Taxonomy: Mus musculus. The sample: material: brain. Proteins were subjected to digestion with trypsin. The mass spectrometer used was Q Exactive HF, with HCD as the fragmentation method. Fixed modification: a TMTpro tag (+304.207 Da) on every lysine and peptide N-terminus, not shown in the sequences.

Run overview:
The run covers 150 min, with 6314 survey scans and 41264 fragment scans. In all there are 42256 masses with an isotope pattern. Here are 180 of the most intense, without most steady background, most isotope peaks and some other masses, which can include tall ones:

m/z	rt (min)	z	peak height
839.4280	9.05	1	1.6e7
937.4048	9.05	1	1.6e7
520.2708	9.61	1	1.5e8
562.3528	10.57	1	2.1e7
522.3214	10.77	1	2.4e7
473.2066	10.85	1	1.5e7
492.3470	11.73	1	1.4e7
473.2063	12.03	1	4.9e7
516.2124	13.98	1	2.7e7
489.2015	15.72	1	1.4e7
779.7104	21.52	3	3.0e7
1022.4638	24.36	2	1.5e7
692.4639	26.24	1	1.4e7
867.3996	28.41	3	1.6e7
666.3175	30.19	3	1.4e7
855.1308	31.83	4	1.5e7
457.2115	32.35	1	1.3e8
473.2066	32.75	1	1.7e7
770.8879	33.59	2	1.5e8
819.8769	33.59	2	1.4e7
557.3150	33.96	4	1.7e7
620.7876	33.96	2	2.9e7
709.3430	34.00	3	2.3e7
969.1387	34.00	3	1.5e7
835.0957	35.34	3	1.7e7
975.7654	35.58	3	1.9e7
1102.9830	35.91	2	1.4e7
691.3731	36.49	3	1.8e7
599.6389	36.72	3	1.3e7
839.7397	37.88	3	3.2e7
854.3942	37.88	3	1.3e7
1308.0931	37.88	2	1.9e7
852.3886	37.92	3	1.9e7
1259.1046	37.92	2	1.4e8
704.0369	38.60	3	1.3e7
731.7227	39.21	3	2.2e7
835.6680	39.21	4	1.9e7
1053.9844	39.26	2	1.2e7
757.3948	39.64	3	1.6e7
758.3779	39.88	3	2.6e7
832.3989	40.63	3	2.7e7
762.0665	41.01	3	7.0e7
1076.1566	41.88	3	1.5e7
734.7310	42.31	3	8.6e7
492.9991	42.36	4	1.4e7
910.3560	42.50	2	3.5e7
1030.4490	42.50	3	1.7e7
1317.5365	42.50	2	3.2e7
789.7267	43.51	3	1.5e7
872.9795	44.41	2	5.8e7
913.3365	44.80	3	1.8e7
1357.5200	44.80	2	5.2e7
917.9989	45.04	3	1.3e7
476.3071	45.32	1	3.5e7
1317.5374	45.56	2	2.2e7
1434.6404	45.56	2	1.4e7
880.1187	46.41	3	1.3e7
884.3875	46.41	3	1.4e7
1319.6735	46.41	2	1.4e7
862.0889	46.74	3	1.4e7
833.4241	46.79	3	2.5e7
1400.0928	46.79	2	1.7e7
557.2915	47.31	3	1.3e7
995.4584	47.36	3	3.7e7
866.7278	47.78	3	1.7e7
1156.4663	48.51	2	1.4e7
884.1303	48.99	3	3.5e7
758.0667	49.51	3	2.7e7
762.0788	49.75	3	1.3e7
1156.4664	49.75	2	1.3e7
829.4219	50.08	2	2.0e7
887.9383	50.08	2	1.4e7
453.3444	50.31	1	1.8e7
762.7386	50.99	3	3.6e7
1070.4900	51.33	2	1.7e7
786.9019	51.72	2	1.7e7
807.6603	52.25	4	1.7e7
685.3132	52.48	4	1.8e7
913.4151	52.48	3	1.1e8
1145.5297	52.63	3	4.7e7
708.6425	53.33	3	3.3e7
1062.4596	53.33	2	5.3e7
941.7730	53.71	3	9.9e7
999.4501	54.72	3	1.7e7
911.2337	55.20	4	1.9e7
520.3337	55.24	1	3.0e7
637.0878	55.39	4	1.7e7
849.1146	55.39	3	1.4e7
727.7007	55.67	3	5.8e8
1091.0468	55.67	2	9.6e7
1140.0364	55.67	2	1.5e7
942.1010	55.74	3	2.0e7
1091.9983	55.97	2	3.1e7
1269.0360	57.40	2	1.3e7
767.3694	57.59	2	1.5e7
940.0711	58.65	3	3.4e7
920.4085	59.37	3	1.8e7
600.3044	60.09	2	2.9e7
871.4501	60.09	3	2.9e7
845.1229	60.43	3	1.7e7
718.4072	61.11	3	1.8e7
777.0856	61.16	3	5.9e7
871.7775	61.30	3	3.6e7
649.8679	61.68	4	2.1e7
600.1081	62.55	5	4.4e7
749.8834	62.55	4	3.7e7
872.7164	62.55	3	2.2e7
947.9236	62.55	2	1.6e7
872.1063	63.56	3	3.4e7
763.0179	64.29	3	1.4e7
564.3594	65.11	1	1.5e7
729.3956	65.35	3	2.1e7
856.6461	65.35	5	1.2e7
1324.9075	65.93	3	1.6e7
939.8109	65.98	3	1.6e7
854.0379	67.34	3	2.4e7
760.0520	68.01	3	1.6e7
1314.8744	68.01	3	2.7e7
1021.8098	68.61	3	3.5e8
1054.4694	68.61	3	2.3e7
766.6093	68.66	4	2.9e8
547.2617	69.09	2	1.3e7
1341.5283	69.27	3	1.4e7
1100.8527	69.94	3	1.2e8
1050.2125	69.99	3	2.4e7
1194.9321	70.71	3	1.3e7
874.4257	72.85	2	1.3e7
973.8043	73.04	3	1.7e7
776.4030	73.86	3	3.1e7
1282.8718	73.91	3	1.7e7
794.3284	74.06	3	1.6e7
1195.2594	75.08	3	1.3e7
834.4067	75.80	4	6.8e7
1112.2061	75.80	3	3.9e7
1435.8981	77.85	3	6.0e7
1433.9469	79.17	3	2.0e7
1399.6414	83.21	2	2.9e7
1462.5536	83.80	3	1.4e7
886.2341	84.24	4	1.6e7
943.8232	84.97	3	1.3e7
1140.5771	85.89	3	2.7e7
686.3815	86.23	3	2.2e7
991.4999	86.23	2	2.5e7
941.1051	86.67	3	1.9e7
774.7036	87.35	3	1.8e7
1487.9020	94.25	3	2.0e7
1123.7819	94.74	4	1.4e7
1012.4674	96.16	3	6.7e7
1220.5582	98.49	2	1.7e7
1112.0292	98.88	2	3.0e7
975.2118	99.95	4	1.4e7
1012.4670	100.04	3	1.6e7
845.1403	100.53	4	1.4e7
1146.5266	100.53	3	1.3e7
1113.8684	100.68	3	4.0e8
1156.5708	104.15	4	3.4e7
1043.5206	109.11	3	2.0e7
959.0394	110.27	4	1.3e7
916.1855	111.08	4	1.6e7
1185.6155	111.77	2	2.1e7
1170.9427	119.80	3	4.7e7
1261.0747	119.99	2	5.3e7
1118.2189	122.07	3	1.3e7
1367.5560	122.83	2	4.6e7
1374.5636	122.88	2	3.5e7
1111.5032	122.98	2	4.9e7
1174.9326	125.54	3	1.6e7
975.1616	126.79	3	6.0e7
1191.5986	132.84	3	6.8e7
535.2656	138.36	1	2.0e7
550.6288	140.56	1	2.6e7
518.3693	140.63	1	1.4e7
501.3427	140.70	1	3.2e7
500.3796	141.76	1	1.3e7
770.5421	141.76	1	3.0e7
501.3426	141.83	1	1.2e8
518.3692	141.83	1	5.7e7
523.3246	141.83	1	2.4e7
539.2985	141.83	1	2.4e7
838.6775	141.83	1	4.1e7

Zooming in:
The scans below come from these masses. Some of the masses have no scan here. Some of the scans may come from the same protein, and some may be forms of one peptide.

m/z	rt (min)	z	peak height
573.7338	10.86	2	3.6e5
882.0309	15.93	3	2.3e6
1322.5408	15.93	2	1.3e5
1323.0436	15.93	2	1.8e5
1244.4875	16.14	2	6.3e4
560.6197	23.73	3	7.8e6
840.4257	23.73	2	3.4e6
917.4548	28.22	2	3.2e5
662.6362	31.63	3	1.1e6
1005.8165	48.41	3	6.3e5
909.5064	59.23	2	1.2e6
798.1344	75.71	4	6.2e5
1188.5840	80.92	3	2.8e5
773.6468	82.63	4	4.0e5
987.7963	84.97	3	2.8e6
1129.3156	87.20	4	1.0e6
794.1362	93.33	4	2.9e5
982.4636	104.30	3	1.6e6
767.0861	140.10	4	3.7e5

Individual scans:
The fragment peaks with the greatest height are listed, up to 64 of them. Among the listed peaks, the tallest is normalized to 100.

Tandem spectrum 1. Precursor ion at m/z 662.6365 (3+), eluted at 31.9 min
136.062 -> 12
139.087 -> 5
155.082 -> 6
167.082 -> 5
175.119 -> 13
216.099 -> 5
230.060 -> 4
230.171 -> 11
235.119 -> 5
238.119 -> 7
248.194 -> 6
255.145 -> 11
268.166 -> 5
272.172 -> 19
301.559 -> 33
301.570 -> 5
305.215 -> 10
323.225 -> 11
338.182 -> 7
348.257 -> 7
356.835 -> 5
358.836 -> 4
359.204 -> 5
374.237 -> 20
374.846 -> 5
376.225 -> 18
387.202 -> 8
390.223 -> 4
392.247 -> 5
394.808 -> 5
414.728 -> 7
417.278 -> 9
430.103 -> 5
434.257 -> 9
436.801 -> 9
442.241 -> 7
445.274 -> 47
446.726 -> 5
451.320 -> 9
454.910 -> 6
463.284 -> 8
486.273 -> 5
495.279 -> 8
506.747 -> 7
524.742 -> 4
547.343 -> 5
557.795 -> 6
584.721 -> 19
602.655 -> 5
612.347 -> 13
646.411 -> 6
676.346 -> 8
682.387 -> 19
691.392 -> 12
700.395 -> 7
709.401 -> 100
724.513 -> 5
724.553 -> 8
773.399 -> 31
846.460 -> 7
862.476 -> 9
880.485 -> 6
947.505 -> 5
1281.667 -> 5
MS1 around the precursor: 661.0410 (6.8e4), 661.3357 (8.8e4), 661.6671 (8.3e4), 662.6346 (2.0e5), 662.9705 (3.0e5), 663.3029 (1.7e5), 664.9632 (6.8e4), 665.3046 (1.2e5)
Best candidate: SAPAS(+79.97)PT(+79.97)HPGLM(+15.99)SPR
Reliability: confident, 98%
Alternatives: -
From: Forkhead box protein K1 (Foxk1, P42128)
Fragment matches: y(1) (175.119), y(2)-NH3 (255.145), int PGL (268.166), y(2) (272.172), cleaved tag (305.215), y(3) (359.204), y(7)^2+ (387.202), b(1) (392.247), y(4)-CH4SO (442.241), b(2)-H2O (445.274), y(8)-H2O^2+ (446.726), b(2) (463.284), y(6)-CH4SO (612.347), y(6) (676.346), b(5)-H3PO4 (700.395), y(7)-CH4SO (709.401), y(7) (773.399), y(8)-CH4SO (846.460)

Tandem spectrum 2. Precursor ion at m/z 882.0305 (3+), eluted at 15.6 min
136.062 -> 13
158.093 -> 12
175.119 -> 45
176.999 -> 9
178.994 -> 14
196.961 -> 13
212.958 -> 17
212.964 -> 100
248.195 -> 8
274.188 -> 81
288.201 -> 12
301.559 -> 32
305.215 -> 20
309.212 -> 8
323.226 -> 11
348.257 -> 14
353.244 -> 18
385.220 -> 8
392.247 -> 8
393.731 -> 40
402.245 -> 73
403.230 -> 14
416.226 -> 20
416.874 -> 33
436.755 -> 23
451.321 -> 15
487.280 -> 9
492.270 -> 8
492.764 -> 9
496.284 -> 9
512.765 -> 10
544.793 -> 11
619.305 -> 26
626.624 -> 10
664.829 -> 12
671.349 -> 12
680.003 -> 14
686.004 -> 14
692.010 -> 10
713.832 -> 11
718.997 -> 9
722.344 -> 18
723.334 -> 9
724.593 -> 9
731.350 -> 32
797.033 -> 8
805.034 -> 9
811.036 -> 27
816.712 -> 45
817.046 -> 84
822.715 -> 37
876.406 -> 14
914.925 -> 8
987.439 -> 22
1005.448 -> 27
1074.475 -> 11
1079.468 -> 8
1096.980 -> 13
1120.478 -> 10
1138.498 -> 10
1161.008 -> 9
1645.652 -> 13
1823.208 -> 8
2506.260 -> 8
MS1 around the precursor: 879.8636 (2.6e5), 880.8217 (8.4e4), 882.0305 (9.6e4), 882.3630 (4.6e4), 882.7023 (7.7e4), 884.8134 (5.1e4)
Best candidate: RRADS(+79.97)ES(+79.97)EEDEQESEEVR
Reliability: confident, 98%
Alternatives: -
From: Splicing factor C9orf78 homolog (Q3TQI7)
Fragment matches: y(1)-NH3 (158.093), y(1) (175.119), y(2) (274.188), cleaved tag (305.215), b(2)^2+ (309.212), y(3)-H2O (385.220), b(4)-NH3^2+ (393.731), b(4)^2+ (402.245), y(3) (403.230), b(5)-H3PO4^2+ (436.755), y(5) (619.305), y(7) (876.406), y(8)-H2O (987.439), y(8) (1005.448), y(9) (1120.478)

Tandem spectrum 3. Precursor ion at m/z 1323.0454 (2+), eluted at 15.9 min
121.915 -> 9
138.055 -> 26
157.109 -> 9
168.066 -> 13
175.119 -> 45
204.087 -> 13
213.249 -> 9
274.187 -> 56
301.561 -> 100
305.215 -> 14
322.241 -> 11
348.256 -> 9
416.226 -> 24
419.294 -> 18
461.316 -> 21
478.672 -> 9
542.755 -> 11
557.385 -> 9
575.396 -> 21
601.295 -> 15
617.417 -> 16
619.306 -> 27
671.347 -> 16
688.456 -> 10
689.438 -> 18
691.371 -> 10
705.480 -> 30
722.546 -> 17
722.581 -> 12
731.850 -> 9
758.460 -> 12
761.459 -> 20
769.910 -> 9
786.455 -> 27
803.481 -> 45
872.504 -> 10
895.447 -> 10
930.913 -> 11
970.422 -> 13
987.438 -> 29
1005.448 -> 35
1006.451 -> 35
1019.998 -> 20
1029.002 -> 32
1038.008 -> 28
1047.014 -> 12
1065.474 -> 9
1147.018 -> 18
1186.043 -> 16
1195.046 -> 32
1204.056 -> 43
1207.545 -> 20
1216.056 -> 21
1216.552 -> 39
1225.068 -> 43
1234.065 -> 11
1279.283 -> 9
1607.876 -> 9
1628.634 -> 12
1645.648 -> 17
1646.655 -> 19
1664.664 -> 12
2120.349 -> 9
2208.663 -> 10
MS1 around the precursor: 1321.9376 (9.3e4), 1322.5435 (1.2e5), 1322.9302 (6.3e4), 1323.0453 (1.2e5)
Best candidate: RRADS(+79.97)ES(+79.97)EEDEQESEEVR with an M+1 precursor
Reliability: fairly confident, 90%
Alternatives: RRADS(+79.97)ESEEDEQES(+79.97)EEVR with an M+1 precursor - doubtful, 5%
From: Splicing factor C9orf78 homolog (Q3TQI7)
Fragment matches (first sequence): y(1)-H2O (157.109), y(1) (175.119), y(2) (274.187), cleaved tag (305.215), b(1) (461.316), y(5)-H2O (601.295), b(2) (617.417), y(5) (619.306), b(3) (688.456), b(4)-NH3 (786.455), b(4) (803.481), b(5)-H3PO4 (872.504), y(8)-H2O (987.438), y(8) (1005.448), y(8) isotope (1006.451)

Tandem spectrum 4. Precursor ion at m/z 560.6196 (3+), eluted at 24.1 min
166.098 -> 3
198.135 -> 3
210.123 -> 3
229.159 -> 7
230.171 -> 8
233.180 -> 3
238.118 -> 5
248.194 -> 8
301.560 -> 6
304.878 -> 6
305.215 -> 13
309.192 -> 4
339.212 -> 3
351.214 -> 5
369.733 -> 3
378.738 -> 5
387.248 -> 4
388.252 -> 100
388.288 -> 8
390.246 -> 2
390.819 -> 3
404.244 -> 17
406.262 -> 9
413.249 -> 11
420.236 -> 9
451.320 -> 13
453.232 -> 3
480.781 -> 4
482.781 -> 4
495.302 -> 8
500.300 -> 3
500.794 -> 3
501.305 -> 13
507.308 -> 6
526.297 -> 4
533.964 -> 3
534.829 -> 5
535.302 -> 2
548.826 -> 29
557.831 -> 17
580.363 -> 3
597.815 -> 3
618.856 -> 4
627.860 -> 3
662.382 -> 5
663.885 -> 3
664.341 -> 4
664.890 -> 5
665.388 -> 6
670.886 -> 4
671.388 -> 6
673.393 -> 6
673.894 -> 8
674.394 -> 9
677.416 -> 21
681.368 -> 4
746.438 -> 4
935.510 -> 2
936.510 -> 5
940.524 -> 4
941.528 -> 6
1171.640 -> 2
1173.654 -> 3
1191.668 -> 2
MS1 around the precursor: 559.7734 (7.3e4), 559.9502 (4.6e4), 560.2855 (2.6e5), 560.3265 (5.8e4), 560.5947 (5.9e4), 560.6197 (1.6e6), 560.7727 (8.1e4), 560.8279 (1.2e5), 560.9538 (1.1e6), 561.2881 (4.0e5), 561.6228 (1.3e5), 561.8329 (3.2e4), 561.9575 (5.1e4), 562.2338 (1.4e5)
Best candidate: T(+79.97)PPRS(+79.97)PEK
Reliability: confident, 99%
Alternatives: -
From: Potassium voltage-gated channel subfamily B member 1 (Kcnb1, Q03717)
Fragment matches: cleaved tag (305.215), y(3)^2+ (339.212), b(4)-H3PO4^2+ (369.733), y(1) (451.320), b(5)-H3PO4^2+ (453.232), y(6)-H3PO4^2+ (500.300), y(7)-H3PO4^2+ (548.826), y(2) (580.363), y(7)^2+ (597.815), y(3) (677.416), y(4)-H3PO4 (746.438)

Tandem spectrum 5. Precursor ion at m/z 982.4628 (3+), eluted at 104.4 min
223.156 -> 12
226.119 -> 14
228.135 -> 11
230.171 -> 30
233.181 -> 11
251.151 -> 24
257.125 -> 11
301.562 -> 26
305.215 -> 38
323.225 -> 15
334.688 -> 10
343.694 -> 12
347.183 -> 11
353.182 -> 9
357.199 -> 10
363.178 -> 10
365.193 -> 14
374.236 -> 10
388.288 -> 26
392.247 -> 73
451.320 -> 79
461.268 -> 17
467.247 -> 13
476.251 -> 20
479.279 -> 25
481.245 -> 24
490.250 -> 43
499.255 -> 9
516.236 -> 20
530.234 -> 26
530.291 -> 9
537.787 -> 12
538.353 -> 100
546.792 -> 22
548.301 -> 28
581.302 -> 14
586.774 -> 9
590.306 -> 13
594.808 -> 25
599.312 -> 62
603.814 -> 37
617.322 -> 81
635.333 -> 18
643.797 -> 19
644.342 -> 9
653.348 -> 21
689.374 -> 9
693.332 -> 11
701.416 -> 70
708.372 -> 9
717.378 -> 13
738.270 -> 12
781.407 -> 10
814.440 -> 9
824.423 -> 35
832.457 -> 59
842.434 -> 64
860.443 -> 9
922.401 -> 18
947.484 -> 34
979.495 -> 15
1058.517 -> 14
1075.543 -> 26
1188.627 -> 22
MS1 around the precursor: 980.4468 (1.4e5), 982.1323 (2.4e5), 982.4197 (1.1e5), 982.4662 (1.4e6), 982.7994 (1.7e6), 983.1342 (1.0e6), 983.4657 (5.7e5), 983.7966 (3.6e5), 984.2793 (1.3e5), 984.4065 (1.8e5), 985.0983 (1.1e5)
Best candidate: SSS(+79.97)S(+79.97)PQHLNVQQLQDMYSK
Reliability: fairly confident, 95%
Alternatives: -
From: Potassium voltage-gated channel subfamily B member 1 (Kcnb1, Q03717)
Fragment matches: cleaved tag (305.215), int PQH (363.178), int HLN (365.193), b(1) (392.247), y(1) (451.320), b(2)-H2O (461.268), b(2) (479.279), y(2) (538.353), b(3)-H3PO4 (548.301), int PQHLN (590.306), int PQHLNV (689.374), y(3) (701.416), y(4)-H2O (814.440), y(4) (832.457), y(5) (947.484), y(6)-NH3 (1058.517), y(6) (1075.543), y(7) (1188.627)

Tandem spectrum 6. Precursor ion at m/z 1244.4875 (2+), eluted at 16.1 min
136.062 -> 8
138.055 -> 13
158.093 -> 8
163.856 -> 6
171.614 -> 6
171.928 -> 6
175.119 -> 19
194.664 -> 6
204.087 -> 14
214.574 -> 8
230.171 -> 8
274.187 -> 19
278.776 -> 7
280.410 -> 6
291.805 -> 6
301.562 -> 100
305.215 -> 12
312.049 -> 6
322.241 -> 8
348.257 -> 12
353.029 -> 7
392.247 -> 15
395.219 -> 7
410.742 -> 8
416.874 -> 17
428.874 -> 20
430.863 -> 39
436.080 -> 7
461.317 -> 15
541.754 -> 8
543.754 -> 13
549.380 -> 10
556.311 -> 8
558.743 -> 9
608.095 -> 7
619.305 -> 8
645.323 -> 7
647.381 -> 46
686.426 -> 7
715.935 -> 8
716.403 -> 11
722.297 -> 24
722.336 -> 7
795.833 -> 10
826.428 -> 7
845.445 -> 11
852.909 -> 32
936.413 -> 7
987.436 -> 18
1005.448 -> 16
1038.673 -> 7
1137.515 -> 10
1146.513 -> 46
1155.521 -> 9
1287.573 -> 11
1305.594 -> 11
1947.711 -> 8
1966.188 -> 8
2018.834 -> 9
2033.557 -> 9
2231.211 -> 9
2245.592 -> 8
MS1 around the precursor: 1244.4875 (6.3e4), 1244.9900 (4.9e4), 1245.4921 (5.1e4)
Compared with scan 2, the neutral mass is about 156.11 Da lighter. Recurring here: that scan's y(1), y(2), y(5) and y(8).
Best candidate: RADS(+79.97)ES(+79.97)EEDEQESEEVR
Reliability: tentative, 60%
Alternatives: RADS(+79.97)ESEEDEQES(+79.97)EEVR - doubtful, 30%; RADSES(+79.97)EEDEQES(+79.97)EEVR - doubtful, 5%
From: Splicing factor C9orf78 homolog (Q3TQI7)
Fragment matches (first sequence): y(1)-NH3 (158.093), y(1) (175.119), y(2) (274.187), cleaved tag (305.215), b(1) (461.317), y(5) (619.305), b(3) (647.381), b(4)-H3PO4 (716.403), b(5)-H3PO4 (845.445), y(8)-H2O (987.436), y(8) (1005.448)

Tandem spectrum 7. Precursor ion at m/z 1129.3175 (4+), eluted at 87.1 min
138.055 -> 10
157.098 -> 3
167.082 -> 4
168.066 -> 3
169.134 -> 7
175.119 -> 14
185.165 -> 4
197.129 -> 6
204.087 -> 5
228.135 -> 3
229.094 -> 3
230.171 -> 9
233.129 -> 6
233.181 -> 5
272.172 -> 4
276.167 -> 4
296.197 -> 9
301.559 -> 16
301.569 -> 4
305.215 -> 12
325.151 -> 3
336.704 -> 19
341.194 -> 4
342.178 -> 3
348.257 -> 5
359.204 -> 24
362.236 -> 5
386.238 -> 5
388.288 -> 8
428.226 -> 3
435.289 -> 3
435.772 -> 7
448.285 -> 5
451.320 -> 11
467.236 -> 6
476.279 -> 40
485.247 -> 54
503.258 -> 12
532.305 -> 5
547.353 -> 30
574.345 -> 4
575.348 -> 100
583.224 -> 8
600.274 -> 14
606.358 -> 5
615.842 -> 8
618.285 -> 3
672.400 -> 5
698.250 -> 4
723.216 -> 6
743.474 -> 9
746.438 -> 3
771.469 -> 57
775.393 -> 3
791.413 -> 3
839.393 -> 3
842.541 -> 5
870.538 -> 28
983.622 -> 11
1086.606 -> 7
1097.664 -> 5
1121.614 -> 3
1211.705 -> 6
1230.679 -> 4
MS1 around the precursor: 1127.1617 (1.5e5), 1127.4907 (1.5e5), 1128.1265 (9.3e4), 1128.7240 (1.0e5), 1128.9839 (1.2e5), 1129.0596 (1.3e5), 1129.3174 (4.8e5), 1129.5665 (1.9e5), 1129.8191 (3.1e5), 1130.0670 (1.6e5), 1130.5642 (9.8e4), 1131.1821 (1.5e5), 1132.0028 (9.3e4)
Best candidate: GNVPVVLNNPYSENEQSPASGKQS(+79.97)PTKNGS(+79.97)PSR with an M+2 precursor
Reliability: doubtful, 15%
Alternatives: GNVPVVLNNPYSENEQS(+79.97)PASGKQSPTKNGS(+79.97)PSR with an M+2 precursor - doubtful, 15%; GNVPVVLNNPYSENEQS(+79.97)PASGKQS(+79.97)PTKNGSPSR with an M+2 precursor - doubtful, 15%; GNVPVVLNNPY(+79.97)S(+79.97)ENEQSPASGKQSPTKN(+0.98)GSPSR with an M+1 precursor - doubtful, 5%
From: Nitric oxide synthase 1 (Nos1, Q9Z0J4), if the peptide is right
Fragment matches (first sequence): int VP-CO (169.134), y(1) (175.119), int VP (197.129), int LN (228.135), int NN (229.094), int VPV (296.197), cleaved tag (305.215), y(3)-H2O (341.194), y(3)-NH3 (342.178), y(3) (359.204), b(1) (362.236), y(4)-H3PO4 (428.226), a(2) (448.285), b(2) (476.279), y(5)-H3PO4 (485.247), a(3) (547.353), b(3) (575.348), y(5) (583.224), b(4) (672.400), a(5) (743.474), b(5) (771.469), a(6) (842.541), b(6) (870.538), b(7) (983.622), b(8) (1097.664), b(9) (1211.705)

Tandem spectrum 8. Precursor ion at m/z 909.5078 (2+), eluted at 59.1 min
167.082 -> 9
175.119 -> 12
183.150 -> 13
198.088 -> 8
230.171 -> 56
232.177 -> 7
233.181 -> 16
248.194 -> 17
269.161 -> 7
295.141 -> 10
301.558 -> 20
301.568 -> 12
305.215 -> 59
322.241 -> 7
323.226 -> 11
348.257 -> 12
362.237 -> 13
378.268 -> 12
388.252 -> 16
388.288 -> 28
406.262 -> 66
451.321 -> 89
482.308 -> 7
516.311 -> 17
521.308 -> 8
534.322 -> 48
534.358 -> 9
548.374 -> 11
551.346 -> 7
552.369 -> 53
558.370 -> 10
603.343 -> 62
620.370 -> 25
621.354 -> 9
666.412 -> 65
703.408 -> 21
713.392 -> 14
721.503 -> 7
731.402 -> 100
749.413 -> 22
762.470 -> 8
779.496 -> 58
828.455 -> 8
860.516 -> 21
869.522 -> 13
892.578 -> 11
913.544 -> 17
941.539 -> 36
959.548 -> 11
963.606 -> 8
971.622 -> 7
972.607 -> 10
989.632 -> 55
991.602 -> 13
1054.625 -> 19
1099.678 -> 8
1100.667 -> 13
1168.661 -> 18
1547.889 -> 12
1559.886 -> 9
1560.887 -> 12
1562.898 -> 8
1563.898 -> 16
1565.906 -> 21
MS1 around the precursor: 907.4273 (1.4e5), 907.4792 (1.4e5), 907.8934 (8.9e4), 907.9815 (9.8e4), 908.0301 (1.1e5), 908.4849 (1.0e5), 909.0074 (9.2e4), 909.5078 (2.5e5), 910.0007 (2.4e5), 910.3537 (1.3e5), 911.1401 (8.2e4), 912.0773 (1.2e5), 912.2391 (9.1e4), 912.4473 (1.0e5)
Best candidate: TQS(+79.97)QPILNTK
Reliability: confident, 99%
Alternatives: -
From: Potassium voltage-gated channel subfamily B member 1 (Kcnb1, Q03717)
Fragment matches: cleaved tag (305.215), a(1) (378.268), b(1) (406.262), y(1) (451.321), b(2)-H2O (516.311), b(2) (534.322), y(2)-H2O (534.358), y(2) (552.369), b(3)-H3PO4 (603.343), y(3) (666.412), b(4)-H3PO4 (731.402), y(4)-NH3 (762.470), y(4) (779.496), b(5)-H3PO4 (828.455), precursor-H3PO4^2+ (860.516), y(5) (892.578), b(6)-H3PO4 (941.539), y(6)-H2O (971.622), y(6)-NH3 (972.607), y(6) (989.632), b(7)-H3PO4 (1054.625), y(7)-H2O (1099.678), y(7)-NH3 (1100.667), b(8)-H3PO4 (1168.661)

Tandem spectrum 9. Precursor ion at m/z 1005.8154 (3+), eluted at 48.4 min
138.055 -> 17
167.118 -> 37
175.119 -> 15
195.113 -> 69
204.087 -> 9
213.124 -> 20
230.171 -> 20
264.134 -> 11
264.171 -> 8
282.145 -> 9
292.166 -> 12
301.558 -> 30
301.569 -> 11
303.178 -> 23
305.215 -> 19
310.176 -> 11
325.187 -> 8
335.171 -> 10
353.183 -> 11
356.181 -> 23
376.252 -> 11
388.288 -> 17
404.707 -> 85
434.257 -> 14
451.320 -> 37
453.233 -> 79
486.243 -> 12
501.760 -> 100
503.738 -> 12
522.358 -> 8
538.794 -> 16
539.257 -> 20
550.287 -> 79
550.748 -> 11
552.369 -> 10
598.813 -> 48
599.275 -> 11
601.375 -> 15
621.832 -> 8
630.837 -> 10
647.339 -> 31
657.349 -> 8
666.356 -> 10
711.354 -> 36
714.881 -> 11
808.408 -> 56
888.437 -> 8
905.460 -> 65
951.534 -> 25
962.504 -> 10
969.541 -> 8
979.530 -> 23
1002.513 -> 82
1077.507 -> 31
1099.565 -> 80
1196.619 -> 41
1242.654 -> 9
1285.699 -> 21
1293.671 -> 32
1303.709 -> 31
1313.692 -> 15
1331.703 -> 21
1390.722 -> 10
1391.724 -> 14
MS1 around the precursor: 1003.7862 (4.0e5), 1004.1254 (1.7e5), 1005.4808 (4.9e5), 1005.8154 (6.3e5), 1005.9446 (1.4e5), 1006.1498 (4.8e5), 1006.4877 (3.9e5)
Best candidate: ARS(+79.97)SYGAPPSAPPPPPPPPPQGGS(+79.97)QR with an M+1 precursor
Reliability: leaning, 75%
Alternatives: ARSS(+79.97)YGAPPSAPPPPPPPPPQGGS(+79.97)QR with an M+1 precursor - doubtful, 20%
From: Transmembrane protein 121B (Tmem121b, Q99MX7)
Fragment matches (first sequence): int PP-CO (167.118), y(1) (175.119), int PP (195.113), int PPS-H2O (264.134), int PPS (282.145), int PPP (292.166), y(2) (303.178), cleaved tag (305.215), int APPS (353.183), y(7)-H3PO4^2+ (356.181), b(1) (376.252), y(8)-H3PO4^2+ (404.707), y(9)-H3PO4^2+ (453.233), y(5)-H3PO4 (486.243), y(10)-H3PO4^2+ (501.760), b(6)^2+ (503.738), b(8)-H3PO4^2+ (538.794), b(7)^2+ (539.257), y(11)-H3PO4^2+ (550.287), y(10)^2+ (550.748), y(12)-H3PO4^2+ (598.813), y(11)^2+ (599.275), b(3)-H3PO4 (601.375), b(10)-H3PO4^2+ (630.837), y(13)-H3PO4^2+ (647.339), b(11)-H3PO4^2+ (666.356), y(7)-H3PO4 (711.354), b(12)-H3PO4^2+ (714.881), y(8)-H3PO4 (808.408), y(9)-H3PO4 (905.460), b(7)-H3PO4 (979.530), y(10)-H3PO4 (1002.513), b(7) (1077.507), y(11)-H3PO4 (1099.565), y(12)-H3PO4 (1196.619), y(13)-H3PO4 (1293.671), b(11)-H3PO4 (1331.703), y(14)-H3PO4 (1390.722), y(14)-H3PO4 isotope (1391.724)

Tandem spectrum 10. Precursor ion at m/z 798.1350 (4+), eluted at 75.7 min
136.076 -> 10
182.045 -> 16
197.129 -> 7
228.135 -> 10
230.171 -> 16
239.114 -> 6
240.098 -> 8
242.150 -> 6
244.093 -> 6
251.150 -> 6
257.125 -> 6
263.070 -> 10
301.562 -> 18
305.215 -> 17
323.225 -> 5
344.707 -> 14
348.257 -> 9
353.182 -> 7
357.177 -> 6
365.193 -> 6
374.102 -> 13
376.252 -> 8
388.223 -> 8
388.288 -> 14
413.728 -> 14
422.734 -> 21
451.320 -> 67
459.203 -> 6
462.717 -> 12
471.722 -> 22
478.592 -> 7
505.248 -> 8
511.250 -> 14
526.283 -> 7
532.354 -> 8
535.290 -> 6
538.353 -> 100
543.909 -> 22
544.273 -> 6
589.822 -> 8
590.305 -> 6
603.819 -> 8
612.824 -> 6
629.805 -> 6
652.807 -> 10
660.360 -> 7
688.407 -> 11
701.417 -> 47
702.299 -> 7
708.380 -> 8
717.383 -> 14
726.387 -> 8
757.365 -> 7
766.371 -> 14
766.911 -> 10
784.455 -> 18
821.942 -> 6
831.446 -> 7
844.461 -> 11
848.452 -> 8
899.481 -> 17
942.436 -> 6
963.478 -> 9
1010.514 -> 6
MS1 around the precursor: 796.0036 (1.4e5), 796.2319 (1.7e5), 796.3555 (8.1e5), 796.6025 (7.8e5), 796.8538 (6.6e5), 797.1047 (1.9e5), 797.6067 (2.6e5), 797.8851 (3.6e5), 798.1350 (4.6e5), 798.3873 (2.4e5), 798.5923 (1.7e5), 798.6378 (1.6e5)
Best candidate: ARSS(+79.97)SS(+79.97)PQHLNVQQLQDM(+15.99)YSK with an M+1 precursor
Reliability: tentative, 60%
Alternatives: ARS(+79.97)SSS(+79.97)PQHLNVQQLQDM(+15.99)YSK with an M+1 precursor - doubtful, 30%
From: Potassium voltage-gated channel subfamily B member 1 (Kcnb1, Q03717)
Fragment matches (first sequence): immonium Y (136.076), int LN (228.135), int QL (242.150), int QD (244.093), int HL (251.150), int QQ (257.125), int DM(+15.99) (263.070), cleaved tag (305.215), b(4)-H3PO4^2+ (344.707), a(1) (348.257), int LQD (357.177), int HLN (365.193), b(1) (376.252), b(5)-H3PO4^2+ (388.223), y(1) (451.320), b(6)-H3PO4^2+ (471.722), b(2) (532.354), y(2) (538.353), b(11)^3+ (543.909), int PQHLN (590.305), b(9)-H3PO4^2+ (652.807), b(4)-H3PO4 (688.407), y(3) (701.417), b(11)-H3PO4^2+ (766.371), y(4)-CH4SO (784.455), y(4) (848.452), y(5)-CH4SO (899.481), b(6)-H3PO4 (942.436), y(5) (963.478)

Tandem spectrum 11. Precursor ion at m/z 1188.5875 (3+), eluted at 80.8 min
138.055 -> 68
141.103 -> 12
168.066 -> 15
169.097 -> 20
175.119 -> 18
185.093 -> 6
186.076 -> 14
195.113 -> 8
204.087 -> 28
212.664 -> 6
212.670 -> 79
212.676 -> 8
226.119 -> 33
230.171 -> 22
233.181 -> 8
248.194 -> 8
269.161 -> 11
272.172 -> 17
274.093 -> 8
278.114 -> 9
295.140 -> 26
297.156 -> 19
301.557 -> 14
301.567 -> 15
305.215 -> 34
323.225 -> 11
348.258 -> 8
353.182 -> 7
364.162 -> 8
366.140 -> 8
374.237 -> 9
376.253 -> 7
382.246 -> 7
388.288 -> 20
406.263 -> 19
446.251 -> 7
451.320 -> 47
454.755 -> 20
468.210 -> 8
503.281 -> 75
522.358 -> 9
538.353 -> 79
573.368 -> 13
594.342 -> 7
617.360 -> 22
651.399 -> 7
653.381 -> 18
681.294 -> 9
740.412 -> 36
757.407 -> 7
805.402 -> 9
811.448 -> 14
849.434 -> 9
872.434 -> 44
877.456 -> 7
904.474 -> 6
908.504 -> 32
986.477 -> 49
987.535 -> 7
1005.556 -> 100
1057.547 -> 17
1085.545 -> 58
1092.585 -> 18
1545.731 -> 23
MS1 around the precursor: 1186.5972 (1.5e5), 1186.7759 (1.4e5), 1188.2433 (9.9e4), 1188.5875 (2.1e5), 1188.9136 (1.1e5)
Best candidate: TSTYDNVPTS(+79.97)PQSQGNPAGALSPPASDSK with an M+1 precursor
Reliability: leaning, 75%
Alternatives: TSTYDNVPT(+79.97)SPQSQGNPAGALSPPASDSK with an M+1 precursor - doubtful, 10%; TSTYDNVPTSPQS(+79.97)QGNPAGALSPPASDSK with an M+1 precursor - doubtful, 5%
From: Rho GTPase-activating protein 25 (Arhgap25, Q8BYW1)
Fragment matches (first sequence): int PA-CO (141.103), int PA (169.097), int SP (185.093), int PP (195.113), int PQ (226.119), int PAGA (297.156), cleaved tag (305.215), int SPPA (353.182), b(1) (406.263), y(1) (451.320), y(6)^2+ (454.755), int PPASD (468.210), y(7)^2+ (503.281), y(2) (538.353), b(3) (594.342), y(3) (653.381), y(4) (740.412), b(4) (757.407), y(5) (811.448), b(5) (872.434), y(6) (908.504), b(6) (986.477), y(7) (1005.556), a(7) (1057.547), b(7) (1085.545), y(8) (1092.585)

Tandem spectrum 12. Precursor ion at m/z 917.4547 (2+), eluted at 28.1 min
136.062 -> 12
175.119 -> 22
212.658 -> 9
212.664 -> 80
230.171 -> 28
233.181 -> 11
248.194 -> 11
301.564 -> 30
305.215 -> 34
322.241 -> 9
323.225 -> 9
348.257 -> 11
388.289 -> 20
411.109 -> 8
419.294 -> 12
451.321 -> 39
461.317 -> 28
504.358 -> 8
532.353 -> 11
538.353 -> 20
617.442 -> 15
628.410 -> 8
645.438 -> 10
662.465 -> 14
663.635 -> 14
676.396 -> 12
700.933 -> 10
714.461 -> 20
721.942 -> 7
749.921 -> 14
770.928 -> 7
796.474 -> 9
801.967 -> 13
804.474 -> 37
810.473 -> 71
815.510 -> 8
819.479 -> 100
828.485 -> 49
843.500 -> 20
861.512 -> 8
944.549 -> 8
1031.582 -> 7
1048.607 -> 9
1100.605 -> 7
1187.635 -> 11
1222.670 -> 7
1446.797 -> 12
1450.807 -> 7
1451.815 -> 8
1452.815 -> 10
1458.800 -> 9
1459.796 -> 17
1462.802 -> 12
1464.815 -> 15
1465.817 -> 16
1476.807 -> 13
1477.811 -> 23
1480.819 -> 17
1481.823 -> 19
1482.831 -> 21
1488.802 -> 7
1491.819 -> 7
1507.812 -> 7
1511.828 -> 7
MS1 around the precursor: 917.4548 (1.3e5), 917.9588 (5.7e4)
Best candidate: RALSETS(+79.97)S(+79.97)SK
Reliability: tentative, 45%
Alternatives: RALSET(+79.97)SS(+79.97)SK - tentative, 40%; RALS(+79.97)ETSS(+79.97)SK - doubtful, 5%
From: Potassium voltage-gated channel subfamily B member 1 (Kcnb1, Q03717)
Fragment matches (first sequence): cleaved tag (305.215), y(1) (451.321), b(1) (461.317), a(2) (504.358), b(2) (532.353), y(2) (538.353), a(3) (617.442), b(3)-NH3 (628.410), b(3) (645.438), b(4)-H2O (714.461), b(5)-H2O (843.500), b(5) (861.512), b(6)-H2O (944.549), b(7)-H3PO4 (1031.582)

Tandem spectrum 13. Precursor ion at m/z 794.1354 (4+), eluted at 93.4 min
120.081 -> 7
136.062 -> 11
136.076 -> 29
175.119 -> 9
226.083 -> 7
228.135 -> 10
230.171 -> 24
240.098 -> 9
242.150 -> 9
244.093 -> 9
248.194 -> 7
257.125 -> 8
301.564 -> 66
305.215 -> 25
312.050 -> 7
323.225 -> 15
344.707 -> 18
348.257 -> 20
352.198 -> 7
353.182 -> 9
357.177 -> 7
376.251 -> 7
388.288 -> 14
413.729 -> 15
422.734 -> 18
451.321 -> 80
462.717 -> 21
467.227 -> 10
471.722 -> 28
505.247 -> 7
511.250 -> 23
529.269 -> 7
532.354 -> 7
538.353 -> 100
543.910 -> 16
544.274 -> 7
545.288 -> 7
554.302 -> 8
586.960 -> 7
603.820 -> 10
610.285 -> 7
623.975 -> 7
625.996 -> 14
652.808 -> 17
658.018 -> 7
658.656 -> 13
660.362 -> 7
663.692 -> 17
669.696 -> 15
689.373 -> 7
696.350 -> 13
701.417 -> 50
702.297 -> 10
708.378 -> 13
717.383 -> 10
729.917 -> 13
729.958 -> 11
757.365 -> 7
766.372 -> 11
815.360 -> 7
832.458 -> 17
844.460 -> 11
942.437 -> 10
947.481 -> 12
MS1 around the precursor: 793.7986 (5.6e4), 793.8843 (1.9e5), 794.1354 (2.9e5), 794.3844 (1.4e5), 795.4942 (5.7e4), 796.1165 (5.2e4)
Best candidate: ARSS(+79.97)SS(+79.97)PQHLNVQQLQDMYSK with an M+1 precursor
Reliability: tentative, 50%
Alternatives: ARS(+79.97)SSS(+79.97)PQHLNVQQLQDMYSK with an M+1 precursor - doubtful, 30%; ARSS(+79.97)S(+79.97)SPQHLNVQQLQDMYSK with an M+1 precursor - doubtful, 10%
From: Potassium voltage-gated channel subfamily B member 1 (Kcnb1, Q03717)
Fragment matches (first sequence): immonium Y (136.076), int LN (228.135), int QL (242.150), int QD (244.093), int QQ (257.125), cleaved tag (305.215), b(4)-H3PO4^2+ (344.707), a(1) (348.257), int LQD (357.177), b(1) (376.251), y(1) (451.321), b(6)-H3PO4^2+ (471.722), y(6)-H2O^2+ (529.269), b(2) (532.354), y(2) (538.353), b(11)^3+ (543.910), b(9)-H3PO4^2+ (652.808), int PQHLNV (689.373), y(3) (701.417), b(11)-H3PO4^2+ (766.372), b(11)^2+ (815.360), y(4) (832.458), b(6)-H3PO4 (942.437), y(5) (947.481)

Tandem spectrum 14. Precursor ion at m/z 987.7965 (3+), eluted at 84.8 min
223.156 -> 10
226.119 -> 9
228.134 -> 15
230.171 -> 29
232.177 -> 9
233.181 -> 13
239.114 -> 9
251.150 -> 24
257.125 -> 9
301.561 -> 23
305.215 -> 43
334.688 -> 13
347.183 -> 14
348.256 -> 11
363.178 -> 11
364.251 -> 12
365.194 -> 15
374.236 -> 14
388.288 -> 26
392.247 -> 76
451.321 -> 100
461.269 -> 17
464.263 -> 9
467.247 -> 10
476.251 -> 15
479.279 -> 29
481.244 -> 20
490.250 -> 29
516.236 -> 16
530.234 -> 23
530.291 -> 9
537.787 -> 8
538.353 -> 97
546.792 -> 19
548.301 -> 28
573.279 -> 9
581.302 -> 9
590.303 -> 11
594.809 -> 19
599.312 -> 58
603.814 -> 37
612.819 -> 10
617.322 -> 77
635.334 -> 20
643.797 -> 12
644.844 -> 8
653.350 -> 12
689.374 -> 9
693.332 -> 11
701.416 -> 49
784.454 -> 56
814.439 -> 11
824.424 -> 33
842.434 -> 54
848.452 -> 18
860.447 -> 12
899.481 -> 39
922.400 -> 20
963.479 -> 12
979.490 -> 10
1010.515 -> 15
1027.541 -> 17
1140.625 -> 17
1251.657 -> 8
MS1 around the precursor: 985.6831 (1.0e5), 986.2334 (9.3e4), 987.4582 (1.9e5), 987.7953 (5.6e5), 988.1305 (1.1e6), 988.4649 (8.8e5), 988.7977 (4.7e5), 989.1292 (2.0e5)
Against scan 5, this peptide measures about 16.00 Da heavier. Recurring here: that scan's b(1), b(2), y(1), y(2) and y(3). Moved by the same mass: that scan's y(4) to 848.452, y(5) to 963.479.
Best candidate: SSS(+79.97)S(+79.97)PQHLNVQQLQDM(+15.99)YSK
Reliability: leaning, 80%
Alternatives: -
From: Potassium voltage-gated channel subfamily B member 1 (Kcnb1, Q03717), if the peptide is right
Fragment matches: cleaved tag (305.215), int PQH (363.178), a(1) (364.251), int HLN (365.194), b(1) (392.247), y(1) (451.321), b(2)-H2O (461.269), int HLNV (464.263), b(2) (479.279), y(2) (538.353), b(3)-H3PO4 (548.301), int PQHLN (590.303), int PQHLNV (689.374), y(3) (701.416), y(4)-CH4SO (784.454), y(4) (848.452), y(5)-CH4SO (899.481), y(5) (963.479), y(6)-CH4SO (1027.541), y(7)-CH4SO (1140.625)

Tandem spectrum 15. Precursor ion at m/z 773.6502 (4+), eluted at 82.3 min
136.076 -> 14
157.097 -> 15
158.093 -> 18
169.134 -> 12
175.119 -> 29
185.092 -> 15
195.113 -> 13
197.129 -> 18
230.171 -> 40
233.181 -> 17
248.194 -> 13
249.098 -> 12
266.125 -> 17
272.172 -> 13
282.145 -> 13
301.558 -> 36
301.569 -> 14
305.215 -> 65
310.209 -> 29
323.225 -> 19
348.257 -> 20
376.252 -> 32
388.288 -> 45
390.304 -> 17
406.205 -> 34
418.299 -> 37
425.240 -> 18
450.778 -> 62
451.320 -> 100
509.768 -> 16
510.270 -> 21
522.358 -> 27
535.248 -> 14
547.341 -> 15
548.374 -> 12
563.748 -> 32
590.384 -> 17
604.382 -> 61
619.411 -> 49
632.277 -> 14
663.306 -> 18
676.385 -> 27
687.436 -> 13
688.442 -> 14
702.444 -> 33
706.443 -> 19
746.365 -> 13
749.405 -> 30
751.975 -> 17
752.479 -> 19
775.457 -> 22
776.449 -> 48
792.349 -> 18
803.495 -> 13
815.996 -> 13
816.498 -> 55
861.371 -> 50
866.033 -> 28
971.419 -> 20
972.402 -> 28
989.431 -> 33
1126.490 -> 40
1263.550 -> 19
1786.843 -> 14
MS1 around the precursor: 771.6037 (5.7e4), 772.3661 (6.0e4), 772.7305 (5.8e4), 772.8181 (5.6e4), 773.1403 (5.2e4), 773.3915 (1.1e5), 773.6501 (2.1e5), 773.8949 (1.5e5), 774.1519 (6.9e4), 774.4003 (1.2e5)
Best candidate: LEEVKPVVEVHHQS(+79.97)EQESSGR
Reliability: confident, 99%
Alternatives: -
From: Dystonin (Dst, S4R1P5)
Fragment matches: y(1)-NH3 (158.093), y(1) (175.119), cleaved tag (305.215), a(1) (390.304), y(4) (406.205), b(1) (418.299), int PVVE (425.240), y(5) (535.248), b(2) (547.341), y(10)-H3PO4^2+ (563.748), b(5)^2+ (604.382), y(11)-H3PO4^2+ (632.277), y(6) (663.306), b(3) (676.385), b(7)^2+ (702.444), b(8)^2+ (751.975), b(8)^2+ isotope (752.479), b(4) (775.457), y(7) (792.349), b(9)^2+ (816.498), y(8)-H3PO4 (861.371), b(10)^2+ (866.033), y(9)-H3PO4 (989.431), y(10)-H3PO4 (1126.490), y(11)-H3PO4 (1263.550), y(16)-H3PO4 (1786.843)

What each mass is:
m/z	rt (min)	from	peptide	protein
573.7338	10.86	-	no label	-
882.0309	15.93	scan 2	RRADS(+79.97)ES(+79.97)EEDEQESEEVR	Splicing factor C9orf78 homolog (Q3TQI7)
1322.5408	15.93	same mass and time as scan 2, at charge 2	RRADS(+79.97)ES(+79.97)EEDEQESEEVR	Splicing factor C9orf78 homolog (Q3TQI7)
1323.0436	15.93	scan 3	RRADS(+79.97)ES(+79.97)EEDEQESEEVR with an M+1 precursor (site uncertain)	Splicing factor C9orf78 homolog (Q3TQI7)
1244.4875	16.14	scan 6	RADS(+79.97)ES(+79.97)EEDEQESEEVR (site uncertain)	Splicing factor C9orf78 homolog (Q3TQI7)
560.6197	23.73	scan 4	T(+79.97)PPRS(+79.97)PEK	Kcnb1
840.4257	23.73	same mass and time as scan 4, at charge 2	T(+79.97)PPRS(+79.97)PEK	Kcnb1
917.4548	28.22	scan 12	RALSETS(+79.97)S(+79.97)SK (site uncertain)	Kcnb1
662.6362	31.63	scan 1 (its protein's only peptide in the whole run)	SAPAS(+79.97)PT(+79.97)HPGLM(+15.99)SPR	Foxk1 (rests on one peptide)
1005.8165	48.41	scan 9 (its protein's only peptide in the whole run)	ARS(+79.97)SYGAPPSAPPPPPPPPPQGGS(+79.97)QR with an M+1 precursor (site uncertain)	Tmem121b (rests on one peptide)
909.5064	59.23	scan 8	TQS(+79.97)QPILNTK	Kcnb1
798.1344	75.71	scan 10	ARSS(+79.97)SS(+79.97)PQHLNVQQLQDM(+15.99)YSK with an M+1 precursor (site uncertain)	Kcnb1
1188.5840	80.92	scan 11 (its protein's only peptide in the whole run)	TSTYDNVPTS(+79.97)PQSQGNPAGALSPPASDSK with an M+1 precursor (site uncertain)	Arhgap25 (rests on one peptide)
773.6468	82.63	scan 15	LEEVKPVVEVHHQS(+79.97)EQESSGR	Dst
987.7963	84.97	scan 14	SSS(+79.97)S(+79.97)PQHLNVQQLQDM(+15.99)YSK (uncertain)	Kcnb1, if the peptide is right
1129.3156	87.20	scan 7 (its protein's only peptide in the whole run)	GNVPVVLNNPYSENEQSPASGKQS(+79.97)PTKNGS(+79.97)PSR with an M+2 precursor (only a guess)	Nos1, if the peptide is right (rests on one peptide)
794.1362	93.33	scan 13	ARSS(+79.97)SS(+79.97)PQHLNVQQLQDMYSK with an M+1 precursor (site uncertain)	Kcnb1
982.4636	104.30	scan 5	SSS(+79.97)S(+79.97)PQHLNVQQLQDMYSK	Kcnb1
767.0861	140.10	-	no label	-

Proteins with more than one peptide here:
- Scans 2, 3 and 6: 2 peptides of Splicing factor C9orf78 homolog (Q3TQI7). These scans cover residues 11-28 of its 289 residues.
- Scans 4, 5, 8, 10, 12 and 13: 5 peptides of Potassium voltage-gated channel subfamily B member 1 (Kcnb1, Q03717). These scans cover residues 493-502, 515-535, 539-548 and 732-739 of its 857 residues. Scan 14 may belong here too.